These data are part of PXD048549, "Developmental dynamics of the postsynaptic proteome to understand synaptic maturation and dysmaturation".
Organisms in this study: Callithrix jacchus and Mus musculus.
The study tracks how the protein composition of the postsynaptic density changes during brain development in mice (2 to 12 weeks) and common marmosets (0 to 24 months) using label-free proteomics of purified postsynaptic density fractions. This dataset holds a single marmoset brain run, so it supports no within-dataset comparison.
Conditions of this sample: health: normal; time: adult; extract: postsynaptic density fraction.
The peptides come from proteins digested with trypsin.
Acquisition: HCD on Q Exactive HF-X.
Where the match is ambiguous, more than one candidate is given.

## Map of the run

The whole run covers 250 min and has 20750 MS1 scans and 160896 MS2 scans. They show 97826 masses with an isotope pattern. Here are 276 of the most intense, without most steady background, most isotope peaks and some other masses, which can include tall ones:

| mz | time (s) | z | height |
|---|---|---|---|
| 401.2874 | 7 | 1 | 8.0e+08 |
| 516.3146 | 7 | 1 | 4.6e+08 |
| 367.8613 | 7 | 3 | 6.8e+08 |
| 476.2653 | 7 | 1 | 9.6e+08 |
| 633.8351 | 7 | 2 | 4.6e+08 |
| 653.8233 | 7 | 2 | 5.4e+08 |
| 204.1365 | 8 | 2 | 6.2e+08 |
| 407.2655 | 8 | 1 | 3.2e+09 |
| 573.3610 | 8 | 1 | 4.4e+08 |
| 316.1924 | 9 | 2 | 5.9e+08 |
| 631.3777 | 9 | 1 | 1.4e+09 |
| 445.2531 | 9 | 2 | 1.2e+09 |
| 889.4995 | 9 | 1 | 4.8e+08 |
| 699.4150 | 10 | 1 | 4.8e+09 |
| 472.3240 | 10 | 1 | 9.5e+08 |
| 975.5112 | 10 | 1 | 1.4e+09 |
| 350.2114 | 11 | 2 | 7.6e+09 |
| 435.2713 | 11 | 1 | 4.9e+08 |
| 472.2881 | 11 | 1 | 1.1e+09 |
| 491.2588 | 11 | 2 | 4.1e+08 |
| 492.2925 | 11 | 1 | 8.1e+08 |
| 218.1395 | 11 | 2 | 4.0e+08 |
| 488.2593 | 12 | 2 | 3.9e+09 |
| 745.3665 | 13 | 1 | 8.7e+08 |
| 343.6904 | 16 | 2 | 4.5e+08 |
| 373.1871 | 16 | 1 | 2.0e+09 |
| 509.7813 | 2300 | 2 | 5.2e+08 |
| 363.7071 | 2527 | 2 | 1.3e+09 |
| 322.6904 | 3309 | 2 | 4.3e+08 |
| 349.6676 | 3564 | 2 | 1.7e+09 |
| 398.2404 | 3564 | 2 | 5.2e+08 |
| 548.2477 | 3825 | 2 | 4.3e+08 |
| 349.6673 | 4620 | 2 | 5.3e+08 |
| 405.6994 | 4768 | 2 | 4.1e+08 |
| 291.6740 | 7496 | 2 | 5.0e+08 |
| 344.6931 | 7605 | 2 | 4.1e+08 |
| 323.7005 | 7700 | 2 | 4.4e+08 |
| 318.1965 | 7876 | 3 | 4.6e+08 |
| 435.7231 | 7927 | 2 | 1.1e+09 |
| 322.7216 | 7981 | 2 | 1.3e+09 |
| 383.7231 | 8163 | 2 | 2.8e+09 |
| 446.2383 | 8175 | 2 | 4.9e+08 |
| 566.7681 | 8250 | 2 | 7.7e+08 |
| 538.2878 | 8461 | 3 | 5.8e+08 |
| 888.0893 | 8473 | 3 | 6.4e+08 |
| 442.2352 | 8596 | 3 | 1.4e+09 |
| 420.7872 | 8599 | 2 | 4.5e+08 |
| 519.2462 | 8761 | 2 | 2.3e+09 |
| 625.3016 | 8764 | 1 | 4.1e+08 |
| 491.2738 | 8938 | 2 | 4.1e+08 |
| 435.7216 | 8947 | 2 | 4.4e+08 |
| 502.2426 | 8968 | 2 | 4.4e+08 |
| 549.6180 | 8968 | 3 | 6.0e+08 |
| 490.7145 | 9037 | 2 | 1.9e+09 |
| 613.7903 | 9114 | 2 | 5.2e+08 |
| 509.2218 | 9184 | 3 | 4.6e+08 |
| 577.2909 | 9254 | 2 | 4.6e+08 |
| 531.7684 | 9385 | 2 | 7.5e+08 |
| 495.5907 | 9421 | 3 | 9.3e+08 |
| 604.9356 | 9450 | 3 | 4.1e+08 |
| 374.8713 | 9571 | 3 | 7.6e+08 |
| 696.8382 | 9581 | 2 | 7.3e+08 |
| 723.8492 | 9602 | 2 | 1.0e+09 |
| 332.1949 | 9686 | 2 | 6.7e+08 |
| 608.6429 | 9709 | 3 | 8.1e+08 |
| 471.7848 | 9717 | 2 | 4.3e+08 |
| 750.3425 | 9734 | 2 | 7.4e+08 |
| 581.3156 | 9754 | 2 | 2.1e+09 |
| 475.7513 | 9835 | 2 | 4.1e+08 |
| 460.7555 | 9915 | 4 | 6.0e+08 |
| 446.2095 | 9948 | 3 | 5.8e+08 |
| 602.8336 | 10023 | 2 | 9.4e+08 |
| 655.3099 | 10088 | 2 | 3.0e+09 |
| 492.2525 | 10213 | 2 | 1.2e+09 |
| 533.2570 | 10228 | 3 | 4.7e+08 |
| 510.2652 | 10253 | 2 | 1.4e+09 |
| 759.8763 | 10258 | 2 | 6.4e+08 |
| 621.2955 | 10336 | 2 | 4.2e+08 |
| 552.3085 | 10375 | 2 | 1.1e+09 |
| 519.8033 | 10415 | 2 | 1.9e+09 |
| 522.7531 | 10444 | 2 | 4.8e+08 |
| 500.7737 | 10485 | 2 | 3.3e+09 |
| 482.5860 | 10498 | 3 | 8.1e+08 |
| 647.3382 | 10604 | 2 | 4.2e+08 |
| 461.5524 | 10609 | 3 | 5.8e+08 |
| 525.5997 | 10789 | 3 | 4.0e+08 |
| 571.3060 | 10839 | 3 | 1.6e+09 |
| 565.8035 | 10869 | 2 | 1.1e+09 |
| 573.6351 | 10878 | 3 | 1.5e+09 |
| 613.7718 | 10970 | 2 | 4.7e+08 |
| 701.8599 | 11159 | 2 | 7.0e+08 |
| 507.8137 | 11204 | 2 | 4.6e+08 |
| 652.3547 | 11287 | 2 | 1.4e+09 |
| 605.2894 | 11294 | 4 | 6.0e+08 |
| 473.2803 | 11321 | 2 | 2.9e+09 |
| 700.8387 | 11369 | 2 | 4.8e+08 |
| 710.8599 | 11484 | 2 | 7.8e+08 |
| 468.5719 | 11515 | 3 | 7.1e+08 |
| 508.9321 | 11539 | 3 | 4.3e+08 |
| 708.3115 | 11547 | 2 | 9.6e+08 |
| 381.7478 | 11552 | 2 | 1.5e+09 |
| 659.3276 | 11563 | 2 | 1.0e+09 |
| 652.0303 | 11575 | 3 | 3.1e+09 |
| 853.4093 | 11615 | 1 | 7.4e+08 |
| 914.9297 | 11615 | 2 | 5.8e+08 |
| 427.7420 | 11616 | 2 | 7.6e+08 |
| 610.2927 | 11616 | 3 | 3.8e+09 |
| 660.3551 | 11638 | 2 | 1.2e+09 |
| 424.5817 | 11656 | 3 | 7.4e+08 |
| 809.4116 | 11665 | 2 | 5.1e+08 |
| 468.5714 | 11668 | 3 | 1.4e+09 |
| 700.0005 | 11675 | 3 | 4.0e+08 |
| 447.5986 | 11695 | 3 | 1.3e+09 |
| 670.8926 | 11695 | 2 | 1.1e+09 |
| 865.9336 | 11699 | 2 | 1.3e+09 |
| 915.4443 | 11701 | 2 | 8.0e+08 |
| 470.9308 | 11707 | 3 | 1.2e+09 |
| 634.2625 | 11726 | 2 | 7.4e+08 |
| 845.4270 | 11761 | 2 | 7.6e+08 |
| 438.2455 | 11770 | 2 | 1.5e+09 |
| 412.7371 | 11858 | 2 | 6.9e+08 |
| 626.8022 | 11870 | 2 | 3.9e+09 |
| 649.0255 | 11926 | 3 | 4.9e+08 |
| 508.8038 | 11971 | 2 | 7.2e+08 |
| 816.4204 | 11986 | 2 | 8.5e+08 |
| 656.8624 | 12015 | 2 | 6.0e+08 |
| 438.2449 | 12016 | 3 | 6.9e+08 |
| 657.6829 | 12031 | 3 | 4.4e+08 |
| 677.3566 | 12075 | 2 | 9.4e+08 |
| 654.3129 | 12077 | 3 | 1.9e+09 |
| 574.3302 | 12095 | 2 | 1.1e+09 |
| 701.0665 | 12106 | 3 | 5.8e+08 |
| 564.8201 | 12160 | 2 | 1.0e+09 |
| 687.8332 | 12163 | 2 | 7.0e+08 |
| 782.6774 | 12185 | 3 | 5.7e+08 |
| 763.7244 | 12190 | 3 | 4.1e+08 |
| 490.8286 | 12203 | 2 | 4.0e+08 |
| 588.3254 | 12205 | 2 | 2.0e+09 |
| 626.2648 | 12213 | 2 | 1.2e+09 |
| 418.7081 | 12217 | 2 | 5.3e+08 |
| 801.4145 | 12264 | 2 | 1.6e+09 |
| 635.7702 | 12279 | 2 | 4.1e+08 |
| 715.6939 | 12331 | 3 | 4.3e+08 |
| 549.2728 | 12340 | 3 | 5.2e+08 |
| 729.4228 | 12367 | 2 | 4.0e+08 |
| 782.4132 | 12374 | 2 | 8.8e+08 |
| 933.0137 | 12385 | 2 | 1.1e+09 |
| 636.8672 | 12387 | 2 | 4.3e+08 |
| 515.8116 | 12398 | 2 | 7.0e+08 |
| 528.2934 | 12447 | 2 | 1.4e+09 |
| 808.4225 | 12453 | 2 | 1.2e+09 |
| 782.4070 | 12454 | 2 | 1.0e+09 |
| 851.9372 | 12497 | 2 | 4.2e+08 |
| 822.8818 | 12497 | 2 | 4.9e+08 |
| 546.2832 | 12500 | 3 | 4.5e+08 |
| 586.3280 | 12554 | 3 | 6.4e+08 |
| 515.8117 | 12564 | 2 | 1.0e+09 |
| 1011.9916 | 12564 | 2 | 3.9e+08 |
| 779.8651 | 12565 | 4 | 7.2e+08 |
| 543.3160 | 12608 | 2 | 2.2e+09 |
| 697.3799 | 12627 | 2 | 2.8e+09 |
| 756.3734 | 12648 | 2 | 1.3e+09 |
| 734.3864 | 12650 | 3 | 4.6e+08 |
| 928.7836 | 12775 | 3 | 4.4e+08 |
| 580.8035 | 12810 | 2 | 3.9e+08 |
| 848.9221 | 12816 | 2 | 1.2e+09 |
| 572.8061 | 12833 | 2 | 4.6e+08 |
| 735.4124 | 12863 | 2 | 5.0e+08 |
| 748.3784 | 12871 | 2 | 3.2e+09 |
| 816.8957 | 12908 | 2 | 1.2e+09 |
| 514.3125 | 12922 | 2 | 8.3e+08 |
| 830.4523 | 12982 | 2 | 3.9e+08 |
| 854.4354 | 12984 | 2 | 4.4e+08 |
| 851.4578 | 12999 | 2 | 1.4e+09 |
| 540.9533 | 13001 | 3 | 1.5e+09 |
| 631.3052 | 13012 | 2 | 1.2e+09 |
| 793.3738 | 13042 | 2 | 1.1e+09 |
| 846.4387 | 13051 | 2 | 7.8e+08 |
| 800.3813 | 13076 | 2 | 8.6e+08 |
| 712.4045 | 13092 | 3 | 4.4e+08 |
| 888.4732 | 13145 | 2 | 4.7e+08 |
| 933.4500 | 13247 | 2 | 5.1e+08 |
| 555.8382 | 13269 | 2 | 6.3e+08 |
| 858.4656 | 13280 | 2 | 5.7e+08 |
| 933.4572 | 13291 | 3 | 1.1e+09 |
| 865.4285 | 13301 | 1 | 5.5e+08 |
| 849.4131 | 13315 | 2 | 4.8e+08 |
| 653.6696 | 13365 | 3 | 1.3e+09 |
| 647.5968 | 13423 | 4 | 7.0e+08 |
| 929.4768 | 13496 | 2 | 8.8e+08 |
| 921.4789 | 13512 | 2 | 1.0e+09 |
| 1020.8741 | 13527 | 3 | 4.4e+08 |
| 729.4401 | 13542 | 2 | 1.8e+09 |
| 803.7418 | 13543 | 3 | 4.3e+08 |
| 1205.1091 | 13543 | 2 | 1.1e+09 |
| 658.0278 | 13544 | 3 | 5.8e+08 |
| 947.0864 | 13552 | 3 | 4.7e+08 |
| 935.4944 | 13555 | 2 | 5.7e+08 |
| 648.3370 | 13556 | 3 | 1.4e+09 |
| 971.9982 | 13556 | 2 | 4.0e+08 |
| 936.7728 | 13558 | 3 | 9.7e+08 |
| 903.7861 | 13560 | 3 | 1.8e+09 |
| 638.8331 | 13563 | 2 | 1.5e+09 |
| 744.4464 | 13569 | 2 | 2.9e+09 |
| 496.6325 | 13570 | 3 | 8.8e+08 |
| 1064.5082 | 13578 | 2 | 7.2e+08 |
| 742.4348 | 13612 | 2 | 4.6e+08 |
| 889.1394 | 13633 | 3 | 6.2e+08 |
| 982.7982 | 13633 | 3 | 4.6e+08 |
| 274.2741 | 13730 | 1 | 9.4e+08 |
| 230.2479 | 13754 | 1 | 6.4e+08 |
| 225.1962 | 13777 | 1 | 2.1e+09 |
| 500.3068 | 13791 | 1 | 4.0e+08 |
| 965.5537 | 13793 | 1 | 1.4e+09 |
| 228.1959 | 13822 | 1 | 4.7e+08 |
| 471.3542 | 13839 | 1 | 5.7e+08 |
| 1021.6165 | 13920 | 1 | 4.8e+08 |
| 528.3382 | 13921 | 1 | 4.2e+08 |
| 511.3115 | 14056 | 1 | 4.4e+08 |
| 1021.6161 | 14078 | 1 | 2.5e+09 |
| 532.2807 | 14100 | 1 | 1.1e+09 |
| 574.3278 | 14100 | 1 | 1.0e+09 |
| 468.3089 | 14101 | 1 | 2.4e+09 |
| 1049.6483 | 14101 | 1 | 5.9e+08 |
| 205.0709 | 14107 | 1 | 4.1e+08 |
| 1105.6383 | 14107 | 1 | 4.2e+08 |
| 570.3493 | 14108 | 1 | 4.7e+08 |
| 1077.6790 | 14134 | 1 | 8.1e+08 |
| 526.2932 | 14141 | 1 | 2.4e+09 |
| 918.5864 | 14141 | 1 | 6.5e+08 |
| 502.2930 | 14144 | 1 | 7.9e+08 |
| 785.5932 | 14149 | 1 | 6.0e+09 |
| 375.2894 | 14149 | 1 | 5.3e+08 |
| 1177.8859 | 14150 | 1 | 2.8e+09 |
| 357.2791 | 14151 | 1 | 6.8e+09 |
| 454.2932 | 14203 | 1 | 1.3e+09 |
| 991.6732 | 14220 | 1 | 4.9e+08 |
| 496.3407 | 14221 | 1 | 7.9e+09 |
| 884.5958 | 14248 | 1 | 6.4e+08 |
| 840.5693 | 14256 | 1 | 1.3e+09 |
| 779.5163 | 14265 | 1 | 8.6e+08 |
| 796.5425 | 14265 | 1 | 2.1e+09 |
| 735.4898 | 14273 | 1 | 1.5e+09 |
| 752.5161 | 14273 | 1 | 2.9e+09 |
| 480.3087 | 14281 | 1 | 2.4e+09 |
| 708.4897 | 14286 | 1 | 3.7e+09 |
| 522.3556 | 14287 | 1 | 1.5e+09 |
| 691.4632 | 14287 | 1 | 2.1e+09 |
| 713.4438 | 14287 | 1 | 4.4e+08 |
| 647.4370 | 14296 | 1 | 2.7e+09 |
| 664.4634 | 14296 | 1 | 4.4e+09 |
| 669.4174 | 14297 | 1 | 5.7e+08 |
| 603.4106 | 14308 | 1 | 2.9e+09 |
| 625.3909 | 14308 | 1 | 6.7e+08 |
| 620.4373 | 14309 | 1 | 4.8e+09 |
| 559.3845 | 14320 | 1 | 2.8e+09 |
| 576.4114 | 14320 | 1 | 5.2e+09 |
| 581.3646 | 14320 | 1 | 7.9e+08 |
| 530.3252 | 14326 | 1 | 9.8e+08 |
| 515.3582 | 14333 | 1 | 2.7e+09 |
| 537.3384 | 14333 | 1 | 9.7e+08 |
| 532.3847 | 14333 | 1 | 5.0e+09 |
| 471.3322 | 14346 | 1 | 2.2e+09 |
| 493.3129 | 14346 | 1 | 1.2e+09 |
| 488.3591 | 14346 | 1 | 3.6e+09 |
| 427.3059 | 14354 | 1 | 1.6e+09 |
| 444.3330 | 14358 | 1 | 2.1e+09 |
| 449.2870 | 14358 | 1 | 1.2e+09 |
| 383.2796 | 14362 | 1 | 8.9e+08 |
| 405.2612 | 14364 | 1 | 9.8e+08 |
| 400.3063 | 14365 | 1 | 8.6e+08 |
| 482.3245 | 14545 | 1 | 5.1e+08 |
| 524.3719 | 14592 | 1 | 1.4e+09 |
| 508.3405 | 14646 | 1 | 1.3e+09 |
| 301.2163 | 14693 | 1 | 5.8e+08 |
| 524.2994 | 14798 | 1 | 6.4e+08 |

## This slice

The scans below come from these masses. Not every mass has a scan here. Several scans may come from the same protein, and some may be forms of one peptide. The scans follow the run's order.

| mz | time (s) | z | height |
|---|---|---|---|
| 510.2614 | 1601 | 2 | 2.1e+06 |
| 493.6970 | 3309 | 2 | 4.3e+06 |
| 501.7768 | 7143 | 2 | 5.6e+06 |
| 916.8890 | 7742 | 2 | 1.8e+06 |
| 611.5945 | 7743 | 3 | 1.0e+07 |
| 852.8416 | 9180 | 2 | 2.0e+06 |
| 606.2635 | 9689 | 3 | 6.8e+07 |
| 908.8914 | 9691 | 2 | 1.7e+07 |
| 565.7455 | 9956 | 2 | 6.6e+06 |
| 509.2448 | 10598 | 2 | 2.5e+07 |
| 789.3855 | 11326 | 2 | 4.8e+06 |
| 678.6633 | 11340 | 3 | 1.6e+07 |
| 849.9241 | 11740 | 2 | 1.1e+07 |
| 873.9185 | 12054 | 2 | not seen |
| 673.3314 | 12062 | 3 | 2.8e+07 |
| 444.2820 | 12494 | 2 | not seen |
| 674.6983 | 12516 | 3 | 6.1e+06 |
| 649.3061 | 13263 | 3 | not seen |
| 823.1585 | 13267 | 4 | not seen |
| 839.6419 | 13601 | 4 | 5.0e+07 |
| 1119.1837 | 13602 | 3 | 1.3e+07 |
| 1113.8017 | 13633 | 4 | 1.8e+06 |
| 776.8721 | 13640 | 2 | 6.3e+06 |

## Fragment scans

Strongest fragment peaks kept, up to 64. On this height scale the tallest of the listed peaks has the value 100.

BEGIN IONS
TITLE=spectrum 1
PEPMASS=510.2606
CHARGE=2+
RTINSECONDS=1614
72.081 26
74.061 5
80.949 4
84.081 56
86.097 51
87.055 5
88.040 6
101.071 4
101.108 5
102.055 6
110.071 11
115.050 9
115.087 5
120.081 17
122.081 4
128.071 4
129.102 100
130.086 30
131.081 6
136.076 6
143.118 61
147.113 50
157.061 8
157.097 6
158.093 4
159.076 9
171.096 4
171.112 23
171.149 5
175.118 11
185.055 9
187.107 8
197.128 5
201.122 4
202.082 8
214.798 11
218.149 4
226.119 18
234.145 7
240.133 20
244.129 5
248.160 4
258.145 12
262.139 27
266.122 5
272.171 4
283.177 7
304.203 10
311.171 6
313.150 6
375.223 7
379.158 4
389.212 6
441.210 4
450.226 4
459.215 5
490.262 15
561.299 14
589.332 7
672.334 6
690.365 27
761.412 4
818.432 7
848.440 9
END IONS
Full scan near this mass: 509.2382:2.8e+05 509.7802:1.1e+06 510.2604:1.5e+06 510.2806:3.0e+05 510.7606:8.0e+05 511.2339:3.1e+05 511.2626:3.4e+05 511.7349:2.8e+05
Top candidate: SNKEWLDK
Chance of being right: 99%
Also possible: none in contention
Source protein: Spectrin beta chain (SPTBN1, U3CSG0)
Fragment matches:
- 129.102: y1-H2O
- 84.081: imm. K-NH3
- 86.097: imm. L/I
- 147.113: y1
- 130.086: y1-NH3
- 262.139: y2
- 561.299: y4
- 185.055: b2-NH3
- 202.082: b2
- 375.223: y3
- 818.432: y6
- 102.055: imm. E
- 88.040: imm. D
- 313.150: b3-NH3
- 672.334: y5-H2O
- 459.215: b4
- 244.129: y2-H2O
- 87.055: imm. N
- 101.108: imm. K
- 441.210: b4-H2O

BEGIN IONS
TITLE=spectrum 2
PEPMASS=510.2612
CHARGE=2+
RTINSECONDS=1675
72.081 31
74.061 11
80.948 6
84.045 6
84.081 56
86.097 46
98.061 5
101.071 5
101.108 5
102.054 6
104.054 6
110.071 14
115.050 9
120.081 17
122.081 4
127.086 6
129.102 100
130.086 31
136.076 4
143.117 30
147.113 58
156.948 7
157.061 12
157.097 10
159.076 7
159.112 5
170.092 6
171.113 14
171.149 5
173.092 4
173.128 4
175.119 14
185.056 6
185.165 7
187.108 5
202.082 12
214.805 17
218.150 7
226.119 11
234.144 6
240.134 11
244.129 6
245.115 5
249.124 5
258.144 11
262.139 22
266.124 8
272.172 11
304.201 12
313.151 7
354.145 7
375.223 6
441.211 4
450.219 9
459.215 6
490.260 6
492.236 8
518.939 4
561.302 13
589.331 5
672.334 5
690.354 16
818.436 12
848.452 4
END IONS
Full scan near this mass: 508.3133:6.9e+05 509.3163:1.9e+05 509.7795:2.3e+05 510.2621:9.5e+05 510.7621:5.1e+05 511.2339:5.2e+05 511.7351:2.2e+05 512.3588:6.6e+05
Same precursor as scan 1. The peaks in common include that scan's b2, b4, y1, y2, y3, y4 and y6.
Top candidate: SNKEWLDK
Chance of being right: 99%
Also possible: none in contention
Source protein: Spectrin beta chain (SPTBN1, U3CSG0)
Fragment matches:
- 129.102: y1-H2O
- 147.113: y1
- 84.081: imm. K-NH3
- 86.097: imm. L/I
- 130.086: y1-NH3
- 262.139: y2
- 561.302: y4
- 202.082: b2
- 818.436: y6
- 313.151: b3-NH3
- 459.215: b4
- 84.045: imm. E-H2O
- 185.056: b2-NH3
- 102.054: imm. E
- 375.223: y3
- 244.129: y2-H2O
- 101.108: imm. K
- 672.334: y5-H2O
- 245.115: y2-NH3
- 441.211: b4-H2O

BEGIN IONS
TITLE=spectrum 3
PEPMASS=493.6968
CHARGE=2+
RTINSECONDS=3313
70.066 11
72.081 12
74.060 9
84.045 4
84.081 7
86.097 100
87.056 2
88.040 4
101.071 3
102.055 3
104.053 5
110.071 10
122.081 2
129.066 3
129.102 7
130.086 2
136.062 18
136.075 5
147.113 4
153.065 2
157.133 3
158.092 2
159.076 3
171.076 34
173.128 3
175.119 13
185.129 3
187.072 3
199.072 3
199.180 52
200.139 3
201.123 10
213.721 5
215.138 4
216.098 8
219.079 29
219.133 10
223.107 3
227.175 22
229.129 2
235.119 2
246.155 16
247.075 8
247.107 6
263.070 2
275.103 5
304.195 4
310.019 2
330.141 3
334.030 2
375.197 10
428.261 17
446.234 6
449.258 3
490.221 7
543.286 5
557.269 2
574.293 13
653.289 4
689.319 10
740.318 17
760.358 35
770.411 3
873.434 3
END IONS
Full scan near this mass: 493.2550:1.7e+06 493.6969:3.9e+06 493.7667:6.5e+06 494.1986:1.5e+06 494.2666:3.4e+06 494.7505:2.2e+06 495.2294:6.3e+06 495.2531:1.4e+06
Top candidate: DMSYDEAR
Chance of being right: 99%
Also possible: none in contention
Source protein: Spectrin beta chain (SPTBN1, U3CSG0)
Fragment matches:
- 219.079: a2
- 740.318: y6
- 246.155: y2
- 175.119: y1
- 375.197: y3
- 247.075: b2
- 490.221: y4
- 104.053: imm. M
- 136.075: imm. Y
- 653.289: y5
- 88.040: a1
- 84.045: imm. E-H2O
- 102.055: imm. E
- 158.092: y1-NH3
- 229.129: y2-NH3

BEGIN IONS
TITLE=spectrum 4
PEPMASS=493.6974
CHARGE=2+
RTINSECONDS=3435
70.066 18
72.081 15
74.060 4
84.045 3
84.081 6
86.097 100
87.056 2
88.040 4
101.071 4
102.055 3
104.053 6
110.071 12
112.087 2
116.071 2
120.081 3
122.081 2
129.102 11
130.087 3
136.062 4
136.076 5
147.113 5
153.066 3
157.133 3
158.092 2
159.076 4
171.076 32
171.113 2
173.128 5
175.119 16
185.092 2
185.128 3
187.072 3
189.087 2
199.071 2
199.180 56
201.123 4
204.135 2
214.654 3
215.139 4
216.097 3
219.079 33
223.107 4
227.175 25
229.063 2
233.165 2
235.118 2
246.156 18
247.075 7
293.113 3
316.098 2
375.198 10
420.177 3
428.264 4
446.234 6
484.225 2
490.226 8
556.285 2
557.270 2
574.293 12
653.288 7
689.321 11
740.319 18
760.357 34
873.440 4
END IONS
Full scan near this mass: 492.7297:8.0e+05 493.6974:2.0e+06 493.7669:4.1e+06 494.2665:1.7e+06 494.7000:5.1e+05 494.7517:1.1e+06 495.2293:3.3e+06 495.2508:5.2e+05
Same precursor as scan 3, but 2 min later. Shared peaks include that scan's b2, y1, y2, y3, y4, y5 and y6.
Top candidate: DMSYDEAR
Chance of being right: 99%
Also possible: none in contention
Source protein: Spectrin beta chain (SPTBN1, U3CSG0)
Fragment matches:
- 219.079: a2
- 740.319: y6
- 246.156: y2
- 175.119: y1
- 375.198: y3
- 490.226: y4
- 247.075: b2
- 653.288: y5
- 104.053: imm. M
- 136.076: imm. Y
- 88.040: a1
- 84.045: imm. E-H2O
- 102.055: imm. E
- 158.092: y1-NH3
- 316.098: b3-H2O
- 112.087: imm. R-NH3
- 229.063: b2-H2O

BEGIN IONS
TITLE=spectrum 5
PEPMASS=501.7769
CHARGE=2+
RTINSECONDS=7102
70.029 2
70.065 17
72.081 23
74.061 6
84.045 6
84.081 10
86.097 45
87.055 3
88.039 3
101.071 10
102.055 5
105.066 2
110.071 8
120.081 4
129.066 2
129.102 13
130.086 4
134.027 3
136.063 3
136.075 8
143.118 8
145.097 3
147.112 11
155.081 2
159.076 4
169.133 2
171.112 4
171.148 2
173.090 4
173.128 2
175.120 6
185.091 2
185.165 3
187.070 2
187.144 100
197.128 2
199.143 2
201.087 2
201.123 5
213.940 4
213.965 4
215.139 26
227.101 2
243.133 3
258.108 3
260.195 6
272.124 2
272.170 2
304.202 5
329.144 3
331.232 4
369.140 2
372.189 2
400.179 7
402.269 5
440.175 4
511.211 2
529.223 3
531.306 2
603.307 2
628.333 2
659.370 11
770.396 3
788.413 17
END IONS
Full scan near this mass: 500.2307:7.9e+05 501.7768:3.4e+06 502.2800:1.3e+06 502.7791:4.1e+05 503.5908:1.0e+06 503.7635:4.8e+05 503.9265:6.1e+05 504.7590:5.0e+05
Top candidate: TLEGAEAAIK
Chance of being right: 99%
Also possible: none in contention
Source protein: Spectrin beta chain (SPTBN1, U3CSG0)
Fragment matches:
- 187.144: a2
- 86.097: imm. L/I
- 215.139: b2
- 788.413: y8
- 129.102: y1-H2O
- 659.370: y7
- 147.112: y1
- 101.071: int. GA-CO
- 84.081: imm. K-NH3
- 74.061: a1
- 84.045: imm. E-H2O
- 260.195: y2
- 102.055: imm. E
- 402.269: y4
- 159.076: int. EG-CO
- 331.232: y3
- 130.086: y1-NH3
- 173.090: int. AE-CO
- 243.133: int. LE
- 329.144: int. GAEA
- 770.396: y8-H2O
- 258.108: int. EGA
- 129.066: int. GA
- 201.087: int. AE
- 197.128: b2-H2O
- 272.124: int. AEA
- 531.306: y5
- 187.070: int. EG

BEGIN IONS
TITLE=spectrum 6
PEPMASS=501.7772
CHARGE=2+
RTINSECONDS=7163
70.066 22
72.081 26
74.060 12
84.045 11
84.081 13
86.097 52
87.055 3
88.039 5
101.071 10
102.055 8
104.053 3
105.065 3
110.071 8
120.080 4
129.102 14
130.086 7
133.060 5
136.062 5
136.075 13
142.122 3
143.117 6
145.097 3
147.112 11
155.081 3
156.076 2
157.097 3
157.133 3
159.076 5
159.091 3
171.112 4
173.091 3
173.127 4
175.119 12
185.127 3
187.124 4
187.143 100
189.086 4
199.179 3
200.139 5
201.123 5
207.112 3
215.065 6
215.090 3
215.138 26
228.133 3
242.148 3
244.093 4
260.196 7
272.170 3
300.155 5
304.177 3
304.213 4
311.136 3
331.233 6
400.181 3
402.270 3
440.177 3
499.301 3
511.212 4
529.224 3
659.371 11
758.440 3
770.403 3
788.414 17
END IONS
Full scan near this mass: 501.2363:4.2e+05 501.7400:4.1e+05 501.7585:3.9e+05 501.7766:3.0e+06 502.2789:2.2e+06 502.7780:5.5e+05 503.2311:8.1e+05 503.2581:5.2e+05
Same precursor as scan 5. Shared peaks include that scan's b2, y1, y2, y3, y4, y7 and y8.
Top candidate: TLEGAEAAIK
Chance of being right: 99%
Also possible: none in contention
Source protein: Spectrin beta chain (SPTBN1, U3CSG0)
Fragment matches:
- 187.143: a2
- 86.097: imm. L/I
- 215.138: b2
- 788.414: y8
- 129.102: y1-H2O
- 84.081: imm. K-NH3
- 74.060: a1
- 659.371: y7
- 147.112: y1
- 84.045: imm. E-H2O
- 102.055: imm. E
- 260.196: y2
- 130.086: y1-NH3
- 331.233: y3
- 300.155: int. LEG
- 402.270: y4
- 157.133: int. AI-CO
- 185.127: int. AI
- 770.403: y8-H2O

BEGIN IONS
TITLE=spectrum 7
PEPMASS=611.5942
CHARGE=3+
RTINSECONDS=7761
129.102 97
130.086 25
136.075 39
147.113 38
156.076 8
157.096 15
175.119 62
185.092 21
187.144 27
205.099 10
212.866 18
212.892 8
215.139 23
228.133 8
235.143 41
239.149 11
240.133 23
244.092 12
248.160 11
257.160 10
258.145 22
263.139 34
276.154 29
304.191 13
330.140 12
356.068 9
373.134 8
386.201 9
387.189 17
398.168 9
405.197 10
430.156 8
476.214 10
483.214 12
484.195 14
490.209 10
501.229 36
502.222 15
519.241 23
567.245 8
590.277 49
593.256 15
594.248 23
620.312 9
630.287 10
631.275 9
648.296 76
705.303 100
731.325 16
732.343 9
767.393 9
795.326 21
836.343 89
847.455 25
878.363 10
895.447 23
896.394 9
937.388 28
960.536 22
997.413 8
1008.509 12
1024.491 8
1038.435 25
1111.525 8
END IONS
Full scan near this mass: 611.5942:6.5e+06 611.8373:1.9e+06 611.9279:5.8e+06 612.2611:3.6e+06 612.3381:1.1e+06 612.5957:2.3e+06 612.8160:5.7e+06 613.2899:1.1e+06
Top candidate: KQEDFM[Oxidation]TTMDANEEK
Chance of being right: 99%
Also possible: none in contention
Source protein: Spectrin beta chain (SPTBN1, U3CSG0)
Fragment matches:
- 705.303: y6
- 129.102: y1-H2O
- 836.343: y7
- 648.296: b5
- 590.277: y5
- 147.113: y1
- 501.229: b4
- 276.154: y2
- 937.388: y8
- 130.086: y1-NH3
- 1038.435: y9
- 240.133: b2-NH3
- 519.241: y4
- 258.145: y2-H2O
- 185.092: b3-NH3^2
- 795.326: b6
- 387.189: y3-H2O
- 483.214: b4-H2O
- 244.092: int. NE
- 239.149: b2-H2O
- 257.160: b2
- 490.209: b8-H2O^2
- 878.363: b7-H2O
- 630.287: b5-H2O
- 405.197: y3
- 398.168: b6^2
- 631.275: b5-NH3
- 386.201: b3
- 373.134: int. QED
- 430.156: int. DANE

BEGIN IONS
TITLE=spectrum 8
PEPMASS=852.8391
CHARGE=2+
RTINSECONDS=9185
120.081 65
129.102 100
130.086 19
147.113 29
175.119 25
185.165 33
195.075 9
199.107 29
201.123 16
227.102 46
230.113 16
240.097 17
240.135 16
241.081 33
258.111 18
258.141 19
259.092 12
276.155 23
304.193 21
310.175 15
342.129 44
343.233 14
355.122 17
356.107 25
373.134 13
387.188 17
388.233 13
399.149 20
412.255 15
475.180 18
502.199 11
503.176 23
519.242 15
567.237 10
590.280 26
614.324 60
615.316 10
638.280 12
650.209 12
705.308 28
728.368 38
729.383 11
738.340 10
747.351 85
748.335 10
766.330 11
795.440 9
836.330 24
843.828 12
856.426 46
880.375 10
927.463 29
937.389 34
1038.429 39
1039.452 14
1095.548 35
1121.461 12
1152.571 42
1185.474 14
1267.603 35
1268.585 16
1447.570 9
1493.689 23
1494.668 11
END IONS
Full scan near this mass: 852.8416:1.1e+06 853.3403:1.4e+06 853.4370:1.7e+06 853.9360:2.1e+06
Compared with scan 7, this peptide measures about 128.10 Da lighter. Shared peaks include scan 7's y1, y2, y4, y5, y6, y7, y8 and y9. Shifted by that mass: that scan's b3 to 258.111 (b2 here), b4 to 373.134 (b3 here).
Top candidate: QEDFM[Oxidation]TTMDANEEK
Chance of being right: 99%
Also possible: none in contention
Source protein: Spectrin beta chain (SPTBN1, U3CSG0)
Fragment matches:
- 129.102: y1-H2O
- 120.081: imm. F
- 1038.429: y9
- 937.389: y8
- 241.081: b2-NH3
- 147.113: y1
- 705.308: y6
- 590.280: y5
- 356.107: b3-NH3
- 836.330: y7
- 503.176: b4-NH3
- 276.155: y2
- 258.141: y2-H2O
- 130.086: y1-NH3
- 258.111: b2
- 240.097: b2-H2O
- 387.188: y3-H2O
- 355.122: b3-H2O
- 230.113: a2
- 519.242: y4
- 1185.474: y10
- 373.134: b3
- 650.209: b5-NH3
- 843.828: precursor-H2O^2
- 502.199: b4-H2O
- 1447.570: y12
Probably mixed in: VIPEDGPAAQNPENVR (2+, m/z 853.44): y1 175.119, y5 614.324, y6 728.368, y7 856.426, y8 927.463, y10 1095.548, y11 1152.571, y12 1267.603, y14 1493.689

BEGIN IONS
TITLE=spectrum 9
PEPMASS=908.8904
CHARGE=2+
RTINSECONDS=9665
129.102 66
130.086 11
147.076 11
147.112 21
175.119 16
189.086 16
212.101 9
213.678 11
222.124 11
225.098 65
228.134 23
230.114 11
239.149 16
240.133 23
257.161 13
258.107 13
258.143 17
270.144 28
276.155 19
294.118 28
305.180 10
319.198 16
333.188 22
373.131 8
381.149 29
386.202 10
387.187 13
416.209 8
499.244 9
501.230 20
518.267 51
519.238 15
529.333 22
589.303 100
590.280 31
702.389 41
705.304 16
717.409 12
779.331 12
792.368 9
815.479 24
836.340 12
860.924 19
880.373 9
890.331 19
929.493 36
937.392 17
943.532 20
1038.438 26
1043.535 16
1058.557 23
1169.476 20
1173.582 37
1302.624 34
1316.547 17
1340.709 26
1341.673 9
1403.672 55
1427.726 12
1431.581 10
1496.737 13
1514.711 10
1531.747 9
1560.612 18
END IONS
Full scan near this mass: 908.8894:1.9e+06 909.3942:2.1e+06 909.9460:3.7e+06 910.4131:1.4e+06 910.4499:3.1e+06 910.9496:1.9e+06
Against scan 7, the neutral mass is about 15.99 Da lighter. Shared peaks include scan 7's y1, y2, y4, y5, y6, y7, y8 and y9. Shifted by that mass: scan 7's b6 to 779.331.
Top candidate: KQEDFMTTMDANEEK
Chance of being right: 99%
Also possible: none in contention
Source protein: Spectrin beta chain (SPTBN1, U3CSG0)
Fragment matches:
- 129.102: y1-H2O
- 590.280: y5
- 1038.438: y9
- 240.133: b2-NH3
- 147.112: y1
- 501.230: b4
- 1169.476: y10
- 276.155: y2
- 1560.612: y13
- 937.392: y8
- 258.143: y2-H2O
- 1316.547: y11
- 705.304: y6
- 239.149: b2-H2O
- 519.238: y4
- 387.187: y3-H2O
- 257.161: b2
- 779.331: b6
- 836.340: y7
- 130.086: y1-NH3
- 1431.581: y12
- 386.202: b3
- 880.373: b7
- 373.131: int. QED

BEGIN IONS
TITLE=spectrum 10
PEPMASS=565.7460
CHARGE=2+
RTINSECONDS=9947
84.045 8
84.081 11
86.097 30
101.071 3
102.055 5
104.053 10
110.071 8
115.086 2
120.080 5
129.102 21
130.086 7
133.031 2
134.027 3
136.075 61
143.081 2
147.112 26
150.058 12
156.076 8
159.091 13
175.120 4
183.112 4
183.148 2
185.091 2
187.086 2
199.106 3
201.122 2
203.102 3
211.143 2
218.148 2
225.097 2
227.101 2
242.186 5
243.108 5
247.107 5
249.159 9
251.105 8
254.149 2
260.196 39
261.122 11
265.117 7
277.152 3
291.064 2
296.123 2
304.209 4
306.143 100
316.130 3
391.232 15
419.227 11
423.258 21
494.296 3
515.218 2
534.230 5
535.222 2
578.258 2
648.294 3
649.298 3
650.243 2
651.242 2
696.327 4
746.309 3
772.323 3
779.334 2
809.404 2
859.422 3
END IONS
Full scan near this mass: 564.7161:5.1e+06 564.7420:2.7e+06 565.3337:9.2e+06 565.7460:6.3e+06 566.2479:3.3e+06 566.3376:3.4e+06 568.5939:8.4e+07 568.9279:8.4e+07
Top candidate: no reliable match

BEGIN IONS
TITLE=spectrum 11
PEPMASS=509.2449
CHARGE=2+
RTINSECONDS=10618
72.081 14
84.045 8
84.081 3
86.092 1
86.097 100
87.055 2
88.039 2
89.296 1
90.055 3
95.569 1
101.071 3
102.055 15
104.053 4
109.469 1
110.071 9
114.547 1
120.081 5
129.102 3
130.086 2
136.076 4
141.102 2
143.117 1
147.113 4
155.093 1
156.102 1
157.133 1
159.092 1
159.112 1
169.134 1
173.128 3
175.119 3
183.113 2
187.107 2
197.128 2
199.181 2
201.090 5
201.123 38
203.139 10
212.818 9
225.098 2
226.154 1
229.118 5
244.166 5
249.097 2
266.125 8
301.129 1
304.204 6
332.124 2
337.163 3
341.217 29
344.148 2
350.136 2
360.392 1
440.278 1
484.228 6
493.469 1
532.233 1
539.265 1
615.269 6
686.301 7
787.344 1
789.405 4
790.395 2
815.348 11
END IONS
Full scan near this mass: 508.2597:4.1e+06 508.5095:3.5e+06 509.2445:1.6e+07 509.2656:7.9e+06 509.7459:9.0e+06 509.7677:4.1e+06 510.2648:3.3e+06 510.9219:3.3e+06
Top candidate: HQAFMAELA
Chance of being right: 99%
Also possible: none in contention
Source protein: Spectrin beta chain (SPTBN1, U3CSG0) (or a close relative)
Fragment matches:
- 86.097: imm. L/I
- 102.055: imm. E
- 815.348: b7
- 203.139: y2
- 110.071: imm. H
- 266.125: b2
- 84.045: imm. E-H2O
- 686.301: b6
- 615.269: b5
- 484.228: b4
- 120.081: imm. F
- 104.053: imm. M
- 101.071: imm. Q
- 90.055: y1
- 337.163: b3
- 332.124: int. MAE
- 249.097: b2-NH3

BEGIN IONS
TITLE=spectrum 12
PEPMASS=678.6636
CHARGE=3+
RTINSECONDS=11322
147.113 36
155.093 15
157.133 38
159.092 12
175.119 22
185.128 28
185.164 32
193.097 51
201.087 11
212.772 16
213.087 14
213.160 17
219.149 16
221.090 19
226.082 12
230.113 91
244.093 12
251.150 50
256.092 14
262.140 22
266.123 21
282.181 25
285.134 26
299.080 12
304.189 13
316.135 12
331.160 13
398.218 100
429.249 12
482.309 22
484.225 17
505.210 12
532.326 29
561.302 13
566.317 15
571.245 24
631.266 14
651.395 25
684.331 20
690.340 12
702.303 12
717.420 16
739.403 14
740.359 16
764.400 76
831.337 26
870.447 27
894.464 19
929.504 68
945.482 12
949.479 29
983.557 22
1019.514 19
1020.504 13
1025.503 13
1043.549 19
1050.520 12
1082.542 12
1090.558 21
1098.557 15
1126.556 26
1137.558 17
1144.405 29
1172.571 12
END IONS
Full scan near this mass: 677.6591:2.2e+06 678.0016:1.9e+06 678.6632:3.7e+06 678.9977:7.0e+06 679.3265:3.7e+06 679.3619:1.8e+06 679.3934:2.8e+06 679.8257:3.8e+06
Compared with scan 2, this peptide measures about 1014.46 Da heavier. Recurring here: that scan's y1, y2 and y4.
Top candidate: HQAFM[Oxidation]AELASNKEWLDK
Chance of being right: 99%
Also possible: none in contention
Source protein: Spectrin beta chain (SPTBN1, U3CSG0)
Fragment matches:
- 147.113: y1
- 831.337: b7
- 262.140: y2
- 266.123: b2
- 1090.558: y9
- 1019.514: y8
- 484.225: b4
- 631.266: b5
- 561.302: y4
- 702.303: b6
- 690.340: y5
- 159.092: imm. W
- 316.135: b5^2

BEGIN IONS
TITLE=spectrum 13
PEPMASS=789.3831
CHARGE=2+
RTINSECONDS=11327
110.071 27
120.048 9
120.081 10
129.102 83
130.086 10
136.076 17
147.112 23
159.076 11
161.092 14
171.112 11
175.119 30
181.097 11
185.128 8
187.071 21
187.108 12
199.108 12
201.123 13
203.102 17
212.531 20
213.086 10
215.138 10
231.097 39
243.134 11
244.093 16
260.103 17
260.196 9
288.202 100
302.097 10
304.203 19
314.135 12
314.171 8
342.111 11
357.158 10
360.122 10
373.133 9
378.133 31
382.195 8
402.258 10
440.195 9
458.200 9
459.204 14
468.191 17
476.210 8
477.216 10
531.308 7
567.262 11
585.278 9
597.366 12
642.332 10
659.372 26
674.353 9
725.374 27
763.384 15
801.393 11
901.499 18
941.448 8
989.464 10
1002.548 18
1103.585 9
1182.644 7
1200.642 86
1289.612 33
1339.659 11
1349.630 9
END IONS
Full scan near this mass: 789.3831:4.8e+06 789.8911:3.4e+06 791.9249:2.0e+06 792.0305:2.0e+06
Compared with scan 6, this peptide measures about 575.21 Da heavier. Shared peaks include that scan's y1, y2 and y7.
Top candidate: TEM[Oxidation]PTTLEGAEAAIK
Chance of being right: 90%
Also possible: none in contention
Source protein: Spectrin beta chain (SPTBN1, U3CSG0)
Fragment matches:
- 1200.642: y12
- 129.102: y1-H2O
- 231.097: b2
- 378.133: b3
- 659.372: y7
- 147.112: y1
- 901.499: y9
- 1002.548: y10
- 203.102: a2
- 314.135: b3-CH4SO
- 360.122: b3-H2O
- 213.086: b2-H2O
- 130.086: y1-NH3
- 1103.585: y11
- 674.353: y13^2
- 260.196: y2
- 1182.644: y12-H2O
- 531.308: y5

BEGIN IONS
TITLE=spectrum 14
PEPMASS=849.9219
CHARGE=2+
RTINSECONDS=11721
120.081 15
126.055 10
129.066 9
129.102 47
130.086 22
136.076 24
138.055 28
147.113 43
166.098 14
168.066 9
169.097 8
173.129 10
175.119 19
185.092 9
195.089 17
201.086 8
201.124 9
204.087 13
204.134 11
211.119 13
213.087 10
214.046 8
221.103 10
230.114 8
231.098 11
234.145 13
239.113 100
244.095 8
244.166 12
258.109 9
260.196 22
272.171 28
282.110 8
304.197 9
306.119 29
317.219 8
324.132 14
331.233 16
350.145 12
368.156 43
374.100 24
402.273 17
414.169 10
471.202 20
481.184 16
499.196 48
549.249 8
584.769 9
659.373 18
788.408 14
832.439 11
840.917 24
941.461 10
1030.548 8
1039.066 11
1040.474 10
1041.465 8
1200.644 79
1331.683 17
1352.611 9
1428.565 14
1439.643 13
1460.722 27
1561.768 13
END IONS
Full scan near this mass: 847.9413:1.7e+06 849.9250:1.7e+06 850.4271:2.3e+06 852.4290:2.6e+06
Relative to scan 6, this peptide measures about 696.29 Da heavier. Recurring here: scan 6's y1, y2, y3, y4, y7 and y8.
Top candidate: HTEMPTTLEGAEAAIK
Chance of being right: 99%
Also possible: none in contention
Source protein: Spectrin beta chain (SPTBN1, U3CSG0)
Fragment matches:
- 239.113: b2
- 1200.644: y12
- 499.196: b4
- 129.102: y1-H2O
- 368.156: b3
- 147.113: y1
- 1460.722: y14
- 840.917: precursor-H2O^2
- 130.086: y1-NH3
- 260.196: y2
- 471.202: a4
- 659.373: y7
- 1331.683: y13
- 402.273: y4
- 331.233: y3
- 481.184: b4-H2O
- 788.408: y8
- 211.119: a2
- 1439.643: b14
- 1561.768: y15
- 350.145: b3-H2O
- 231.098: int. TE
- 213.087: int. TE-H2O
- 1040.474: b9
- 221.103: b2-H2O
- 258.109: int. EGA
- 129.066: int. GA
- 584.769: b11^2
- 201.086: int. AE
- 549.249: b10^2

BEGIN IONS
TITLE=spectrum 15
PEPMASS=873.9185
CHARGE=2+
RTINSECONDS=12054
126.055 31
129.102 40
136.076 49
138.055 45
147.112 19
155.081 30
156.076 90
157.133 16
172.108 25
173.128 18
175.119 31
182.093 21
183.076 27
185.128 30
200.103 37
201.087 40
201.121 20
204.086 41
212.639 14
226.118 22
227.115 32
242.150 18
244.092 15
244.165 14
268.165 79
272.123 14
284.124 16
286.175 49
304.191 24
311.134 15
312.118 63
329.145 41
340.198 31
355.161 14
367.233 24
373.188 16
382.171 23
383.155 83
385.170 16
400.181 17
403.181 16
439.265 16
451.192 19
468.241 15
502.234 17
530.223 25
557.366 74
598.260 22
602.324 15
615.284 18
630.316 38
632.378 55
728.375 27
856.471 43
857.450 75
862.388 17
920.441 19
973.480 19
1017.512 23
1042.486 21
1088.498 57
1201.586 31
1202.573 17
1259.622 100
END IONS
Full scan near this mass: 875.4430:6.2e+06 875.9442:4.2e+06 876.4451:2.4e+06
Top candidate: QAEAFLNNQEYVLAH
Chance of being right: 90%
Also possible: none in contention
Source protein: Spectrin beta chain (SPTBN1, U3CSG0)
Fragment matches:
- 156.076: y1
- 383.155: b4-NH3
- 312.118: b3-NH3
- 136.076: imm. Y
- 329.145: b3
- 200.103: b2
- 227.115: y2
- 340.198: y3
- 183.076: b2-NH3
- 172.108: a2
- 530.223: b5-NH3
- 382.171: b4-H2O
- 182.093: b2-H2O
- 973.480: y8
- 400.181: b4
- 439.265: y4
- 311.134: b3-H2O
- 602.324: y5
- 272.123: int. AEA

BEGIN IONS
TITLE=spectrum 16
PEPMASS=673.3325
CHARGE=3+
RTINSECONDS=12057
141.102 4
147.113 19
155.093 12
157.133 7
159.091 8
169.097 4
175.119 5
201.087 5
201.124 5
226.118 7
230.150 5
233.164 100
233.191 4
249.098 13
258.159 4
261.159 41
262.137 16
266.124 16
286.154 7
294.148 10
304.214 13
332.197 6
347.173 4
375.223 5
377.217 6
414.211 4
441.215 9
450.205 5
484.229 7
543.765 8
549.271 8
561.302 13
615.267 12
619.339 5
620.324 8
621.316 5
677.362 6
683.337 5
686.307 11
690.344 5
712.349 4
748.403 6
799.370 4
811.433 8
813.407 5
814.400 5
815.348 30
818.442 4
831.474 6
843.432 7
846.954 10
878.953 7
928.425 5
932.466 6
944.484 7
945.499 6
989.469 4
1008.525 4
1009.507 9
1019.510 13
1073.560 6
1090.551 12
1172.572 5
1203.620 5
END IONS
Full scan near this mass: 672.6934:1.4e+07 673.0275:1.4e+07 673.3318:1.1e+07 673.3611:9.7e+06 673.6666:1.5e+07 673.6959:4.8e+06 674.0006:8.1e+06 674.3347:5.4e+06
Relative to scan 12, the neutral mass is about 15.99 Da lighter. Shared peaks include that scan's b2, b4, y1, y2, y4, y5, y8 and y9. Shifted by that mass: that scan's b5 to 615.267, b6 to 686.307, b7 to 815.348.
Top candidate: HQAFMAELASNKEWLDK
Chance of being right: 99%
Also possible: none in contention
Source protein: Spectrin beta chain (SPTBN1, U3CSG0)
Fragment matches:
- 815.348: b7
- 147.113: y1
- 262.137: y2
- 266.124: b2
- 1019.510: y8
- 249.098: b2-NH3
- 561.302: y4
- 1090.551: y9
- 615.267: b5
- 686.307: b6
- 159.091: imm. W
- 484.229: b4
- 375.223: y3
- 690.344: y5
- 928.425: b8
- 818.442: y6
- 347.173: int. QAF

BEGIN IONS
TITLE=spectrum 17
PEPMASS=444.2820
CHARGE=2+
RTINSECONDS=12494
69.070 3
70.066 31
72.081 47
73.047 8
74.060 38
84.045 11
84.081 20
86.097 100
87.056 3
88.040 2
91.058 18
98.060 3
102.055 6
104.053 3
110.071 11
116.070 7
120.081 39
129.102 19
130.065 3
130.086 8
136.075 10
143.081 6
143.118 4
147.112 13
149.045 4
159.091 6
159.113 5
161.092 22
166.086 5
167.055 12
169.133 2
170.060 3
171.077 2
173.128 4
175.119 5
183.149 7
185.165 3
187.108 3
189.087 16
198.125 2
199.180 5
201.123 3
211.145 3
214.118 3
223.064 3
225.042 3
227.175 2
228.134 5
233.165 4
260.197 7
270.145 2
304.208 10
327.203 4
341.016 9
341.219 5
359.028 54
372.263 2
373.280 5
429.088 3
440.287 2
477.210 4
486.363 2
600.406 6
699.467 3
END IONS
Top candidate: TSVNILLK
Chance of being right: 90%
Also possible: none in contention
Source protein: Spectrin beta chain (SPTBN1, U3CSG0)
Fragment matches:
- 86.097: imm. L/I
- 72.081: imm. V
- 74.060: a1
- 161.092: a2
- 84.081: imm. K-NH3
- 129.102: y1-H2O
- 189.087: b2
- 147.112: y1
- 130.086: y1-NH3
- 260.197: y2
- 600.406: y5
- 341.219: int. NIL
- 228.134: int. NI
- 199.180: int. IL-CO
- 159.113: int. SV-CO
- 373.280: y3
- 327.203: int. VNI
- 214.118: int. VN
- 699.467: y6
- 87.056: imm. N
- 187.108: int. SV
- 171.077: b2-H2O
- 270.145: b3-H2O
- 440.287: int. VNIL
- 227.175: int. IL
- 486.363: y4

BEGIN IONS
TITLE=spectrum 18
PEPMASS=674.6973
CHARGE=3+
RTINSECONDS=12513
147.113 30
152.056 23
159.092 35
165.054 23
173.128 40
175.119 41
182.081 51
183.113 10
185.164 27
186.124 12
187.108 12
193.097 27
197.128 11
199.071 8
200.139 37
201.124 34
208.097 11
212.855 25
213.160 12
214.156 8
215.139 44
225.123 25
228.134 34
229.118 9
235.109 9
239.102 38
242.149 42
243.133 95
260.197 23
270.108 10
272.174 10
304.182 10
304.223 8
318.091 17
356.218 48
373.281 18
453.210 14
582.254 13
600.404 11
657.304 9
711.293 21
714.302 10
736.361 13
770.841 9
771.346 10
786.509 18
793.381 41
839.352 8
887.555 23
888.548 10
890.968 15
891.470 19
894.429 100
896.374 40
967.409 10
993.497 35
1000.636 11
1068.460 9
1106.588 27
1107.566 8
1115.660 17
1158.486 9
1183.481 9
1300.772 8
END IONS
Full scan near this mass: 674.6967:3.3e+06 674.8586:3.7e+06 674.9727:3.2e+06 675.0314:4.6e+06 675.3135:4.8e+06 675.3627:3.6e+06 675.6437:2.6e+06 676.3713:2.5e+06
Against scan 17, the neutral mass is about 1134.52 Da heavier. Recurring here: that scan's y1, y2, y3 and y5.
Top candidate: IQSDDYGKDLTSVNILLK
Chance of being right: 99%
Also possible: none in contention
Source protein: Spectrin beta chain (SPTBN1, U3CSG0)
Fragment matches:
- 242.149: b2
- 147.113: y1
- 225.123: b2-NH3
- 260.197: y2
- 887.555: y8
- 891.470: y16^2 iso1
- 786.509: y7
- 373.281: y3
- 1115.660: y10
- 890.968: y16^2
- 600.404: y5
- 1000.636: y9
- 1300.772: y12
- 214.156: a2

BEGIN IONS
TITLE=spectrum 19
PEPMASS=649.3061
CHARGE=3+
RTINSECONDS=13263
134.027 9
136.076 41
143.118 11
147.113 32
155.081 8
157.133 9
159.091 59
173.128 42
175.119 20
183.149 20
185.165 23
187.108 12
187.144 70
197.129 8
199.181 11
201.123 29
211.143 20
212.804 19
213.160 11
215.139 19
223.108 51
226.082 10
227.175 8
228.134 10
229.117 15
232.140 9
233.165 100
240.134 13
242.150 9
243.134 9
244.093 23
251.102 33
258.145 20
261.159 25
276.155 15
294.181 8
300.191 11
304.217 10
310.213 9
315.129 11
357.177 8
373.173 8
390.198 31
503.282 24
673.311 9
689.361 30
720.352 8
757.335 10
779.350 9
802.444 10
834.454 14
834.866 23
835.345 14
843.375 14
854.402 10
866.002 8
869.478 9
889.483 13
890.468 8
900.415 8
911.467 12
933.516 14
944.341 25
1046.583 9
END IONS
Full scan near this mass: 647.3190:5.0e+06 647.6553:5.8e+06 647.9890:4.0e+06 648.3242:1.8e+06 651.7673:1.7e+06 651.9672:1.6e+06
Top candidate: FLQDC[Carboxymethyl]QELSLWINEK with a sodium ion in place of a proton (+21.982 Da) (unlocalised)
Chance of being right: 90%
Also possible: none in contention
Source protein: Spectrin beta chain (SPTBN1, U3CSG0)
Fragment matches:
- 233.165: a2
- 159.091: imm. W
- 147.113: y1
- 390.198: y3
- 689.361: y5
- 944.341: b7
- 261.159: b2
- 503.282: y4
- 834.866: y13-NH3^2
- 258.145: y2-H2O
- 276.155: y2
- 843.375: y13^2
- 889.483: y7
- 802.444: y6
- 779.350: y12^2
- 373.173: y3-NH3
- 357.177: int. LQD

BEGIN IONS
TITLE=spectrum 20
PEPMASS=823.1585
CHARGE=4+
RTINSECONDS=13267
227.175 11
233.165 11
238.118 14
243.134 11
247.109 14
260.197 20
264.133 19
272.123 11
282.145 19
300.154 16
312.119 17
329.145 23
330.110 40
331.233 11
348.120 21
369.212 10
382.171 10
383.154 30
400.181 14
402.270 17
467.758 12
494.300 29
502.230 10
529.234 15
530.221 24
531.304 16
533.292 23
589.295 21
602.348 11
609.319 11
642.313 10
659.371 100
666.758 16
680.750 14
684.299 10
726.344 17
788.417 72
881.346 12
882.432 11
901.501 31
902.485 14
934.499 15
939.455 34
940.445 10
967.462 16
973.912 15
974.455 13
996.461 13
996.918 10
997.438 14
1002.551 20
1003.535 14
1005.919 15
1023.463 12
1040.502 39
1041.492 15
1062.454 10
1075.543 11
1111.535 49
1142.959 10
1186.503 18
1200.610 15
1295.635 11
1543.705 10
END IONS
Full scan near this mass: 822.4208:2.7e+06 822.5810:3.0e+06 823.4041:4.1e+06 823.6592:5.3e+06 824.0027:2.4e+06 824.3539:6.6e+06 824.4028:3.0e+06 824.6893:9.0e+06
Compared with scan 14, this peptide measures about 1590.78 Da heavier. Recurring here: scan 14's y2, y3, y4, y7 and y8.
Top candidate: QAEAFLNNQEYVLAHTEMPTTLEGAEAAIK
Chance of being right: 90%
Also possible: none in contention
Source protein: Spectrin beta chain (SPTBN1, U3CSG0)
Fragment matches:
- 659.371: y7
- 788.417: y8
- 901.501: y9
- 383.154: b4-NH3
- 530.221: b5-NH3
- 329.145: b3
- 260.197: y2
- 1002.551: y10
- 282.145: int. PTT-H2O
- 312.119: b3-NH3
- 402.270: y4
- 300.154: int. PTT
- 529.234: b5-H2O
- 400.181: b4
- 331.233: y3
- 602.348: y6
- 272.123: int. AEA
- 382.171: b4-H2O

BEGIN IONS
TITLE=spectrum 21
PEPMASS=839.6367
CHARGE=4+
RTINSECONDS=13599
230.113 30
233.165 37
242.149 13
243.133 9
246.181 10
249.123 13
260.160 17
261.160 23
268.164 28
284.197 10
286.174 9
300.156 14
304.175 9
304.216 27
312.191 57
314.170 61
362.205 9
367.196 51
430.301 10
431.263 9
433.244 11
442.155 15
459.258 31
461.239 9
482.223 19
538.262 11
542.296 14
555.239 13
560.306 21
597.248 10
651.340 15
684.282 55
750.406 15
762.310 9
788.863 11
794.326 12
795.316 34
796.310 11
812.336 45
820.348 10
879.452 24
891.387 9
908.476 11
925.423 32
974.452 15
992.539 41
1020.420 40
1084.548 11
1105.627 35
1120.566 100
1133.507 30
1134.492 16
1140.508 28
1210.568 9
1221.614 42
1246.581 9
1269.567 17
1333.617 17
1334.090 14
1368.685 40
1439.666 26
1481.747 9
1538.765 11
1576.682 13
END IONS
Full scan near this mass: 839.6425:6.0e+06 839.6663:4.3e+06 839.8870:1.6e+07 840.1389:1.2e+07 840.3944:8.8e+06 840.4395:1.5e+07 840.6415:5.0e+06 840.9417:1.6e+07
Top candidate: AELFTQSC[Carboxymethyl]ADLDKWLHGLESQIQSDDYGK
Chance of being right: 90%
Also possible: none in contention
Source protein: Spectrin beta chain (SPTBN1, U3CSG0)
Fragment matches:
- 314.170: b3
- 684.282: y6
- 367.196: y3
- 812.336: y7
- 795.316: y7-NH3
- 925.423: y8
- 1140.508: y10
- 1439.666: y13
- 482.223: y4
- 1269.567: y11
- 1333.617: y23^2
- 300.156: int. ADL
- 1576.682: b27^2
- 794.326: y7-H2O
- 433.244: a4
- 788.863: y14^2
- 597.248: y5
- 461.239: b4
- 362.205: int. LFT
- 286.174: a3

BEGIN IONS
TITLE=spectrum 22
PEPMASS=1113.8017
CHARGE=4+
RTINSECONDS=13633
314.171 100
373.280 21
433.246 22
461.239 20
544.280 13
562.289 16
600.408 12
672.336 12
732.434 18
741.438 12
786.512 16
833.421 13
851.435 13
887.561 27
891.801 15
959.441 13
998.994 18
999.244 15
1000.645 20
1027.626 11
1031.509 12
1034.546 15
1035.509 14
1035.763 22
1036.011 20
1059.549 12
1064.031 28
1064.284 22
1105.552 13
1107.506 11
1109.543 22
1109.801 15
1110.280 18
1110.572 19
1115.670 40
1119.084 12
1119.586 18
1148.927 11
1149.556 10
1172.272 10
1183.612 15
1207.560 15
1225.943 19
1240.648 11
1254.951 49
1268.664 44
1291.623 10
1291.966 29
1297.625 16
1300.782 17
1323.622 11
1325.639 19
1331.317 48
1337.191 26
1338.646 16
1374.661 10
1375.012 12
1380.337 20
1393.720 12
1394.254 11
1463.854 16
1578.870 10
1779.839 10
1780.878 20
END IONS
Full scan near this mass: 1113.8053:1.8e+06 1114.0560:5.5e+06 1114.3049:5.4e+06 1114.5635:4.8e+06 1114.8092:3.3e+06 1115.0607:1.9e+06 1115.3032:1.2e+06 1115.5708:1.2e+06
Compared with scan 21, this peptide measures about 1096.66 Da heavier. Shared peaks include that scan's b3 and b4. Moved by the same mass, divided by the ion's charge: scan 21's y3 to 1463.854 (y13 here), y4 to 1578.870 (y14 here), y14^2 to 1337.191 (y24^2 here).
Top candidate: AELFTQSC[Carboxymethyl]ADLDKWLHGLESQIQSDDYGKDLTSVNILLK
Chance of being right: 99%
Also possible: none in contention
Source protein: Spectrin beta chain (SPTBN1, U3CSG0)
Fragment matches:
- 314.171: b3
- 1254.951: y33^3
- 1331.317: y35^3
- 1268.664: y23^2
- 1115.670: y10
- 887.561: y8
- 1337.191: y24^2
- 1035.763: y36^4 iso1
- 433.246: a4
- 1109.543: precursor-NH3^4
- 373.280: y3
- 1380.337: y36^3
- 1036.011: y36^4 iso2
- 1000.645: y9
- 461.239: b4
- 1110.572: y20-NH3^2
- 1225.943: y32^3
- 1119.586: y20^2 iso1
- 732.434: y13^2
- 1300.782: y12
- 1463.854: y13
- 1297.625: y34^3
- 562.289: b5
- 786.512: y7
- 1183.612: y21^2
- 1207.560: b21-NH3^2
- 891.801: y24^3
- 1109.801: precursor-NH3^4 iso1
- 1035.509: y36^4
- 544.280: b5-H2O
- 1119.084: y20^2
- 672.336: b6-H2O
- 600.408: y5
- 1393.720: y25^2
- 1172.272: y31^3
- 1578.870: y14
- 1779.839: b15

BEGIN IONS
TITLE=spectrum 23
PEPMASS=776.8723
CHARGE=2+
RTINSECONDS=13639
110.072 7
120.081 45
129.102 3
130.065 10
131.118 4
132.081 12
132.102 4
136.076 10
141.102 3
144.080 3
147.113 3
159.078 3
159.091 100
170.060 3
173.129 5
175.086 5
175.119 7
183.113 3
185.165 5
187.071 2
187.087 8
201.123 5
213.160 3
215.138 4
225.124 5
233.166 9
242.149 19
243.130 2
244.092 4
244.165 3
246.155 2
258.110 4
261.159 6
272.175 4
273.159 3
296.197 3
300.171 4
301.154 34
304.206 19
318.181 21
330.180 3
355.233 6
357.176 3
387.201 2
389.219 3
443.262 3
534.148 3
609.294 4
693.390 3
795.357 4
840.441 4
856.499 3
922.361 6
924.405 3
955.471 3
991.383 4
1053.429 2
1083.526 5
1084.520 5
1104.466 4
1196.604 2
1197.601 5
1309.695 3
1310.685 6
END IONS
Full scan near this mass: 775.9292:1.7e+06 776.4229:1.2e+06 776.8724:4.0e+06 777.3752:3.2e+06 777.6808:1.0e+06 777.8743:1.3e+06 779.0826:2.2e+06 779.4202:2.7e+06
Top candidate: FLQDC[Carboxymethyl]QELSLWI
Chance of being right: 75%
Also possible: none in contention
Source protein: Spectrin beta chain (SPTBN1, U3CSG0), if the peptide is right
Fragment matches:
- 159.091: imm. W
- 120.081: imm. F
- 318.181: y2
- 242.149: int. LQ
- 233.166: a2
- 261.159: b2
- 922.361: b7
- 201.123: int. LS
- 173.129: int. LS-CO
- 300.171: y2-H2O
- 1104.466: b9-H2O
- 244.092: int. QD
- 258.110: int. QE
- 132.102: y1
- 183.113: int. LS-H2O
- 534.148: int. DC[Carboxymethyl]QE
- 357.176: int. LQD
- 389.219: b3
- 387.201: int. SLW

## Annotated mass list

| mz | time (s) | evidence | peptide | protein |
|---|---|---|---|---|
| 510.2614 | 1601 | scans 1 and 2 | SNKEWLDK | SPTBN1 |
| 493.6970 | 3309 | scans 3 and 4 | DMSYDEAR | SPTBN1 |
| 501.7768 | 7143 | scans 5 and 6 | TLEGAEAAIK | SPTBN1 |
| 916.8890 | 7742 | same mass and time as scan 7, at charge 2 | KQEDFM[Oxidation]TTMDANEEK | SPTBN1 |
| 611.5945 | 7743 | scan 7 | KQEDFM[Oxidation]TTMDANEEK | SPTBN1 |
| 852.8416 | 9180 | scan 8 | QEDFM[Oxidation]TTMDANEEK | SPTBN1 |
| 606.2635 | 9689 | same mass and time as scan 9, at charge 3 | KQEDFMTTMDANEEK | SPTBN1 |
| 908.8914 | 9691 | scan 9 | KQEDFMTTMDANEEK | SPTBN1 |
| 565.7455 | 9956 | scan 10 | no label | - |
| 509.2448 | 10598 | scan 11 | HQAFMAELA | SPTBN1 (or a close relative) |
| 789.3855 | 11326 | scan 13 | TEM[Oxidation]PTTLEGAEAAIK | SPTBN1 |
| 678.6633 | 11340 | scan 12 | HQAFM[Oxidation]AELASNKEWLDK | SPTBN1 |
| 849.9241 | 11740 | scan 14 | HTEMPTTLEGAEAAIK | SPTBN1 |
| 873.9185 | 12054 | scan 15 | QAEAFLNNQEYVLAH | SPTBN1 |
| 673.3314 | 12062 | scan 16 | HQAFMAELASNKEWLDK | SPTBN1 |
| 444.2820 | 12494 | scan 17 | TSVNILLK | SPTBN1 |
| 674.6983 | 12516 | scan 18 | IQSDDYGKDLTSVNILLK | SPTBN1 |
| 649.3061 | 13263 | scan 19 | FLQDC[Carboxymethyl]QELSLWINEK with a sodium ion in place of a proton (+21.982 Da) (unlocalised) | SPTBN1 |
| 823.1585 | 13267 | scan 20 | QAEAFLNNQEYVLAHTEMPTTLEGAEAAIK | SPTBN1 |
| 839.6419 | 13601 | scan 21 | AELFTQSC[Carboxymethyl]ADLDKWLHGLESQIQSDDYGK | SPTBN1 |
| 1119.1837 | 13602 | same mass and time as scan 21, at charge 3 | AELFTQSC[Carboxymethyl]ADLDKWLHGLESQIQSDDYGK | SPTBN1 |
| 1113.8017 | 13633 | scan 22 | AELFTQSC[Carboxymethyl]ADLDKWLHGLESQIQSDDYGKDLTSVNILLK | SPTBN1 |
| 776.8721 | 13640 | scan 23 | FLQDC[Carboxymethyl]QELSLWI (uncertain) | SPTBN1, if the peptide is right |

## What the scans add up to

- Scans 1, 2, 3, 4, 5, 6, 7, 8, 9, 11, 12, 13, 14, 15, 16, 17, 18, 19, 20, 21 and 22: 16 peptides of Spectrin beta chain (SPTBN1, U3CSG0). These scans cover residues 1180-1224, 1280-1294, 1300-1307, 1316-1332 and 1382-1420 of its 2364 residues. 1 of the peptides could also come from a close relative. Scan 23 may belong here too.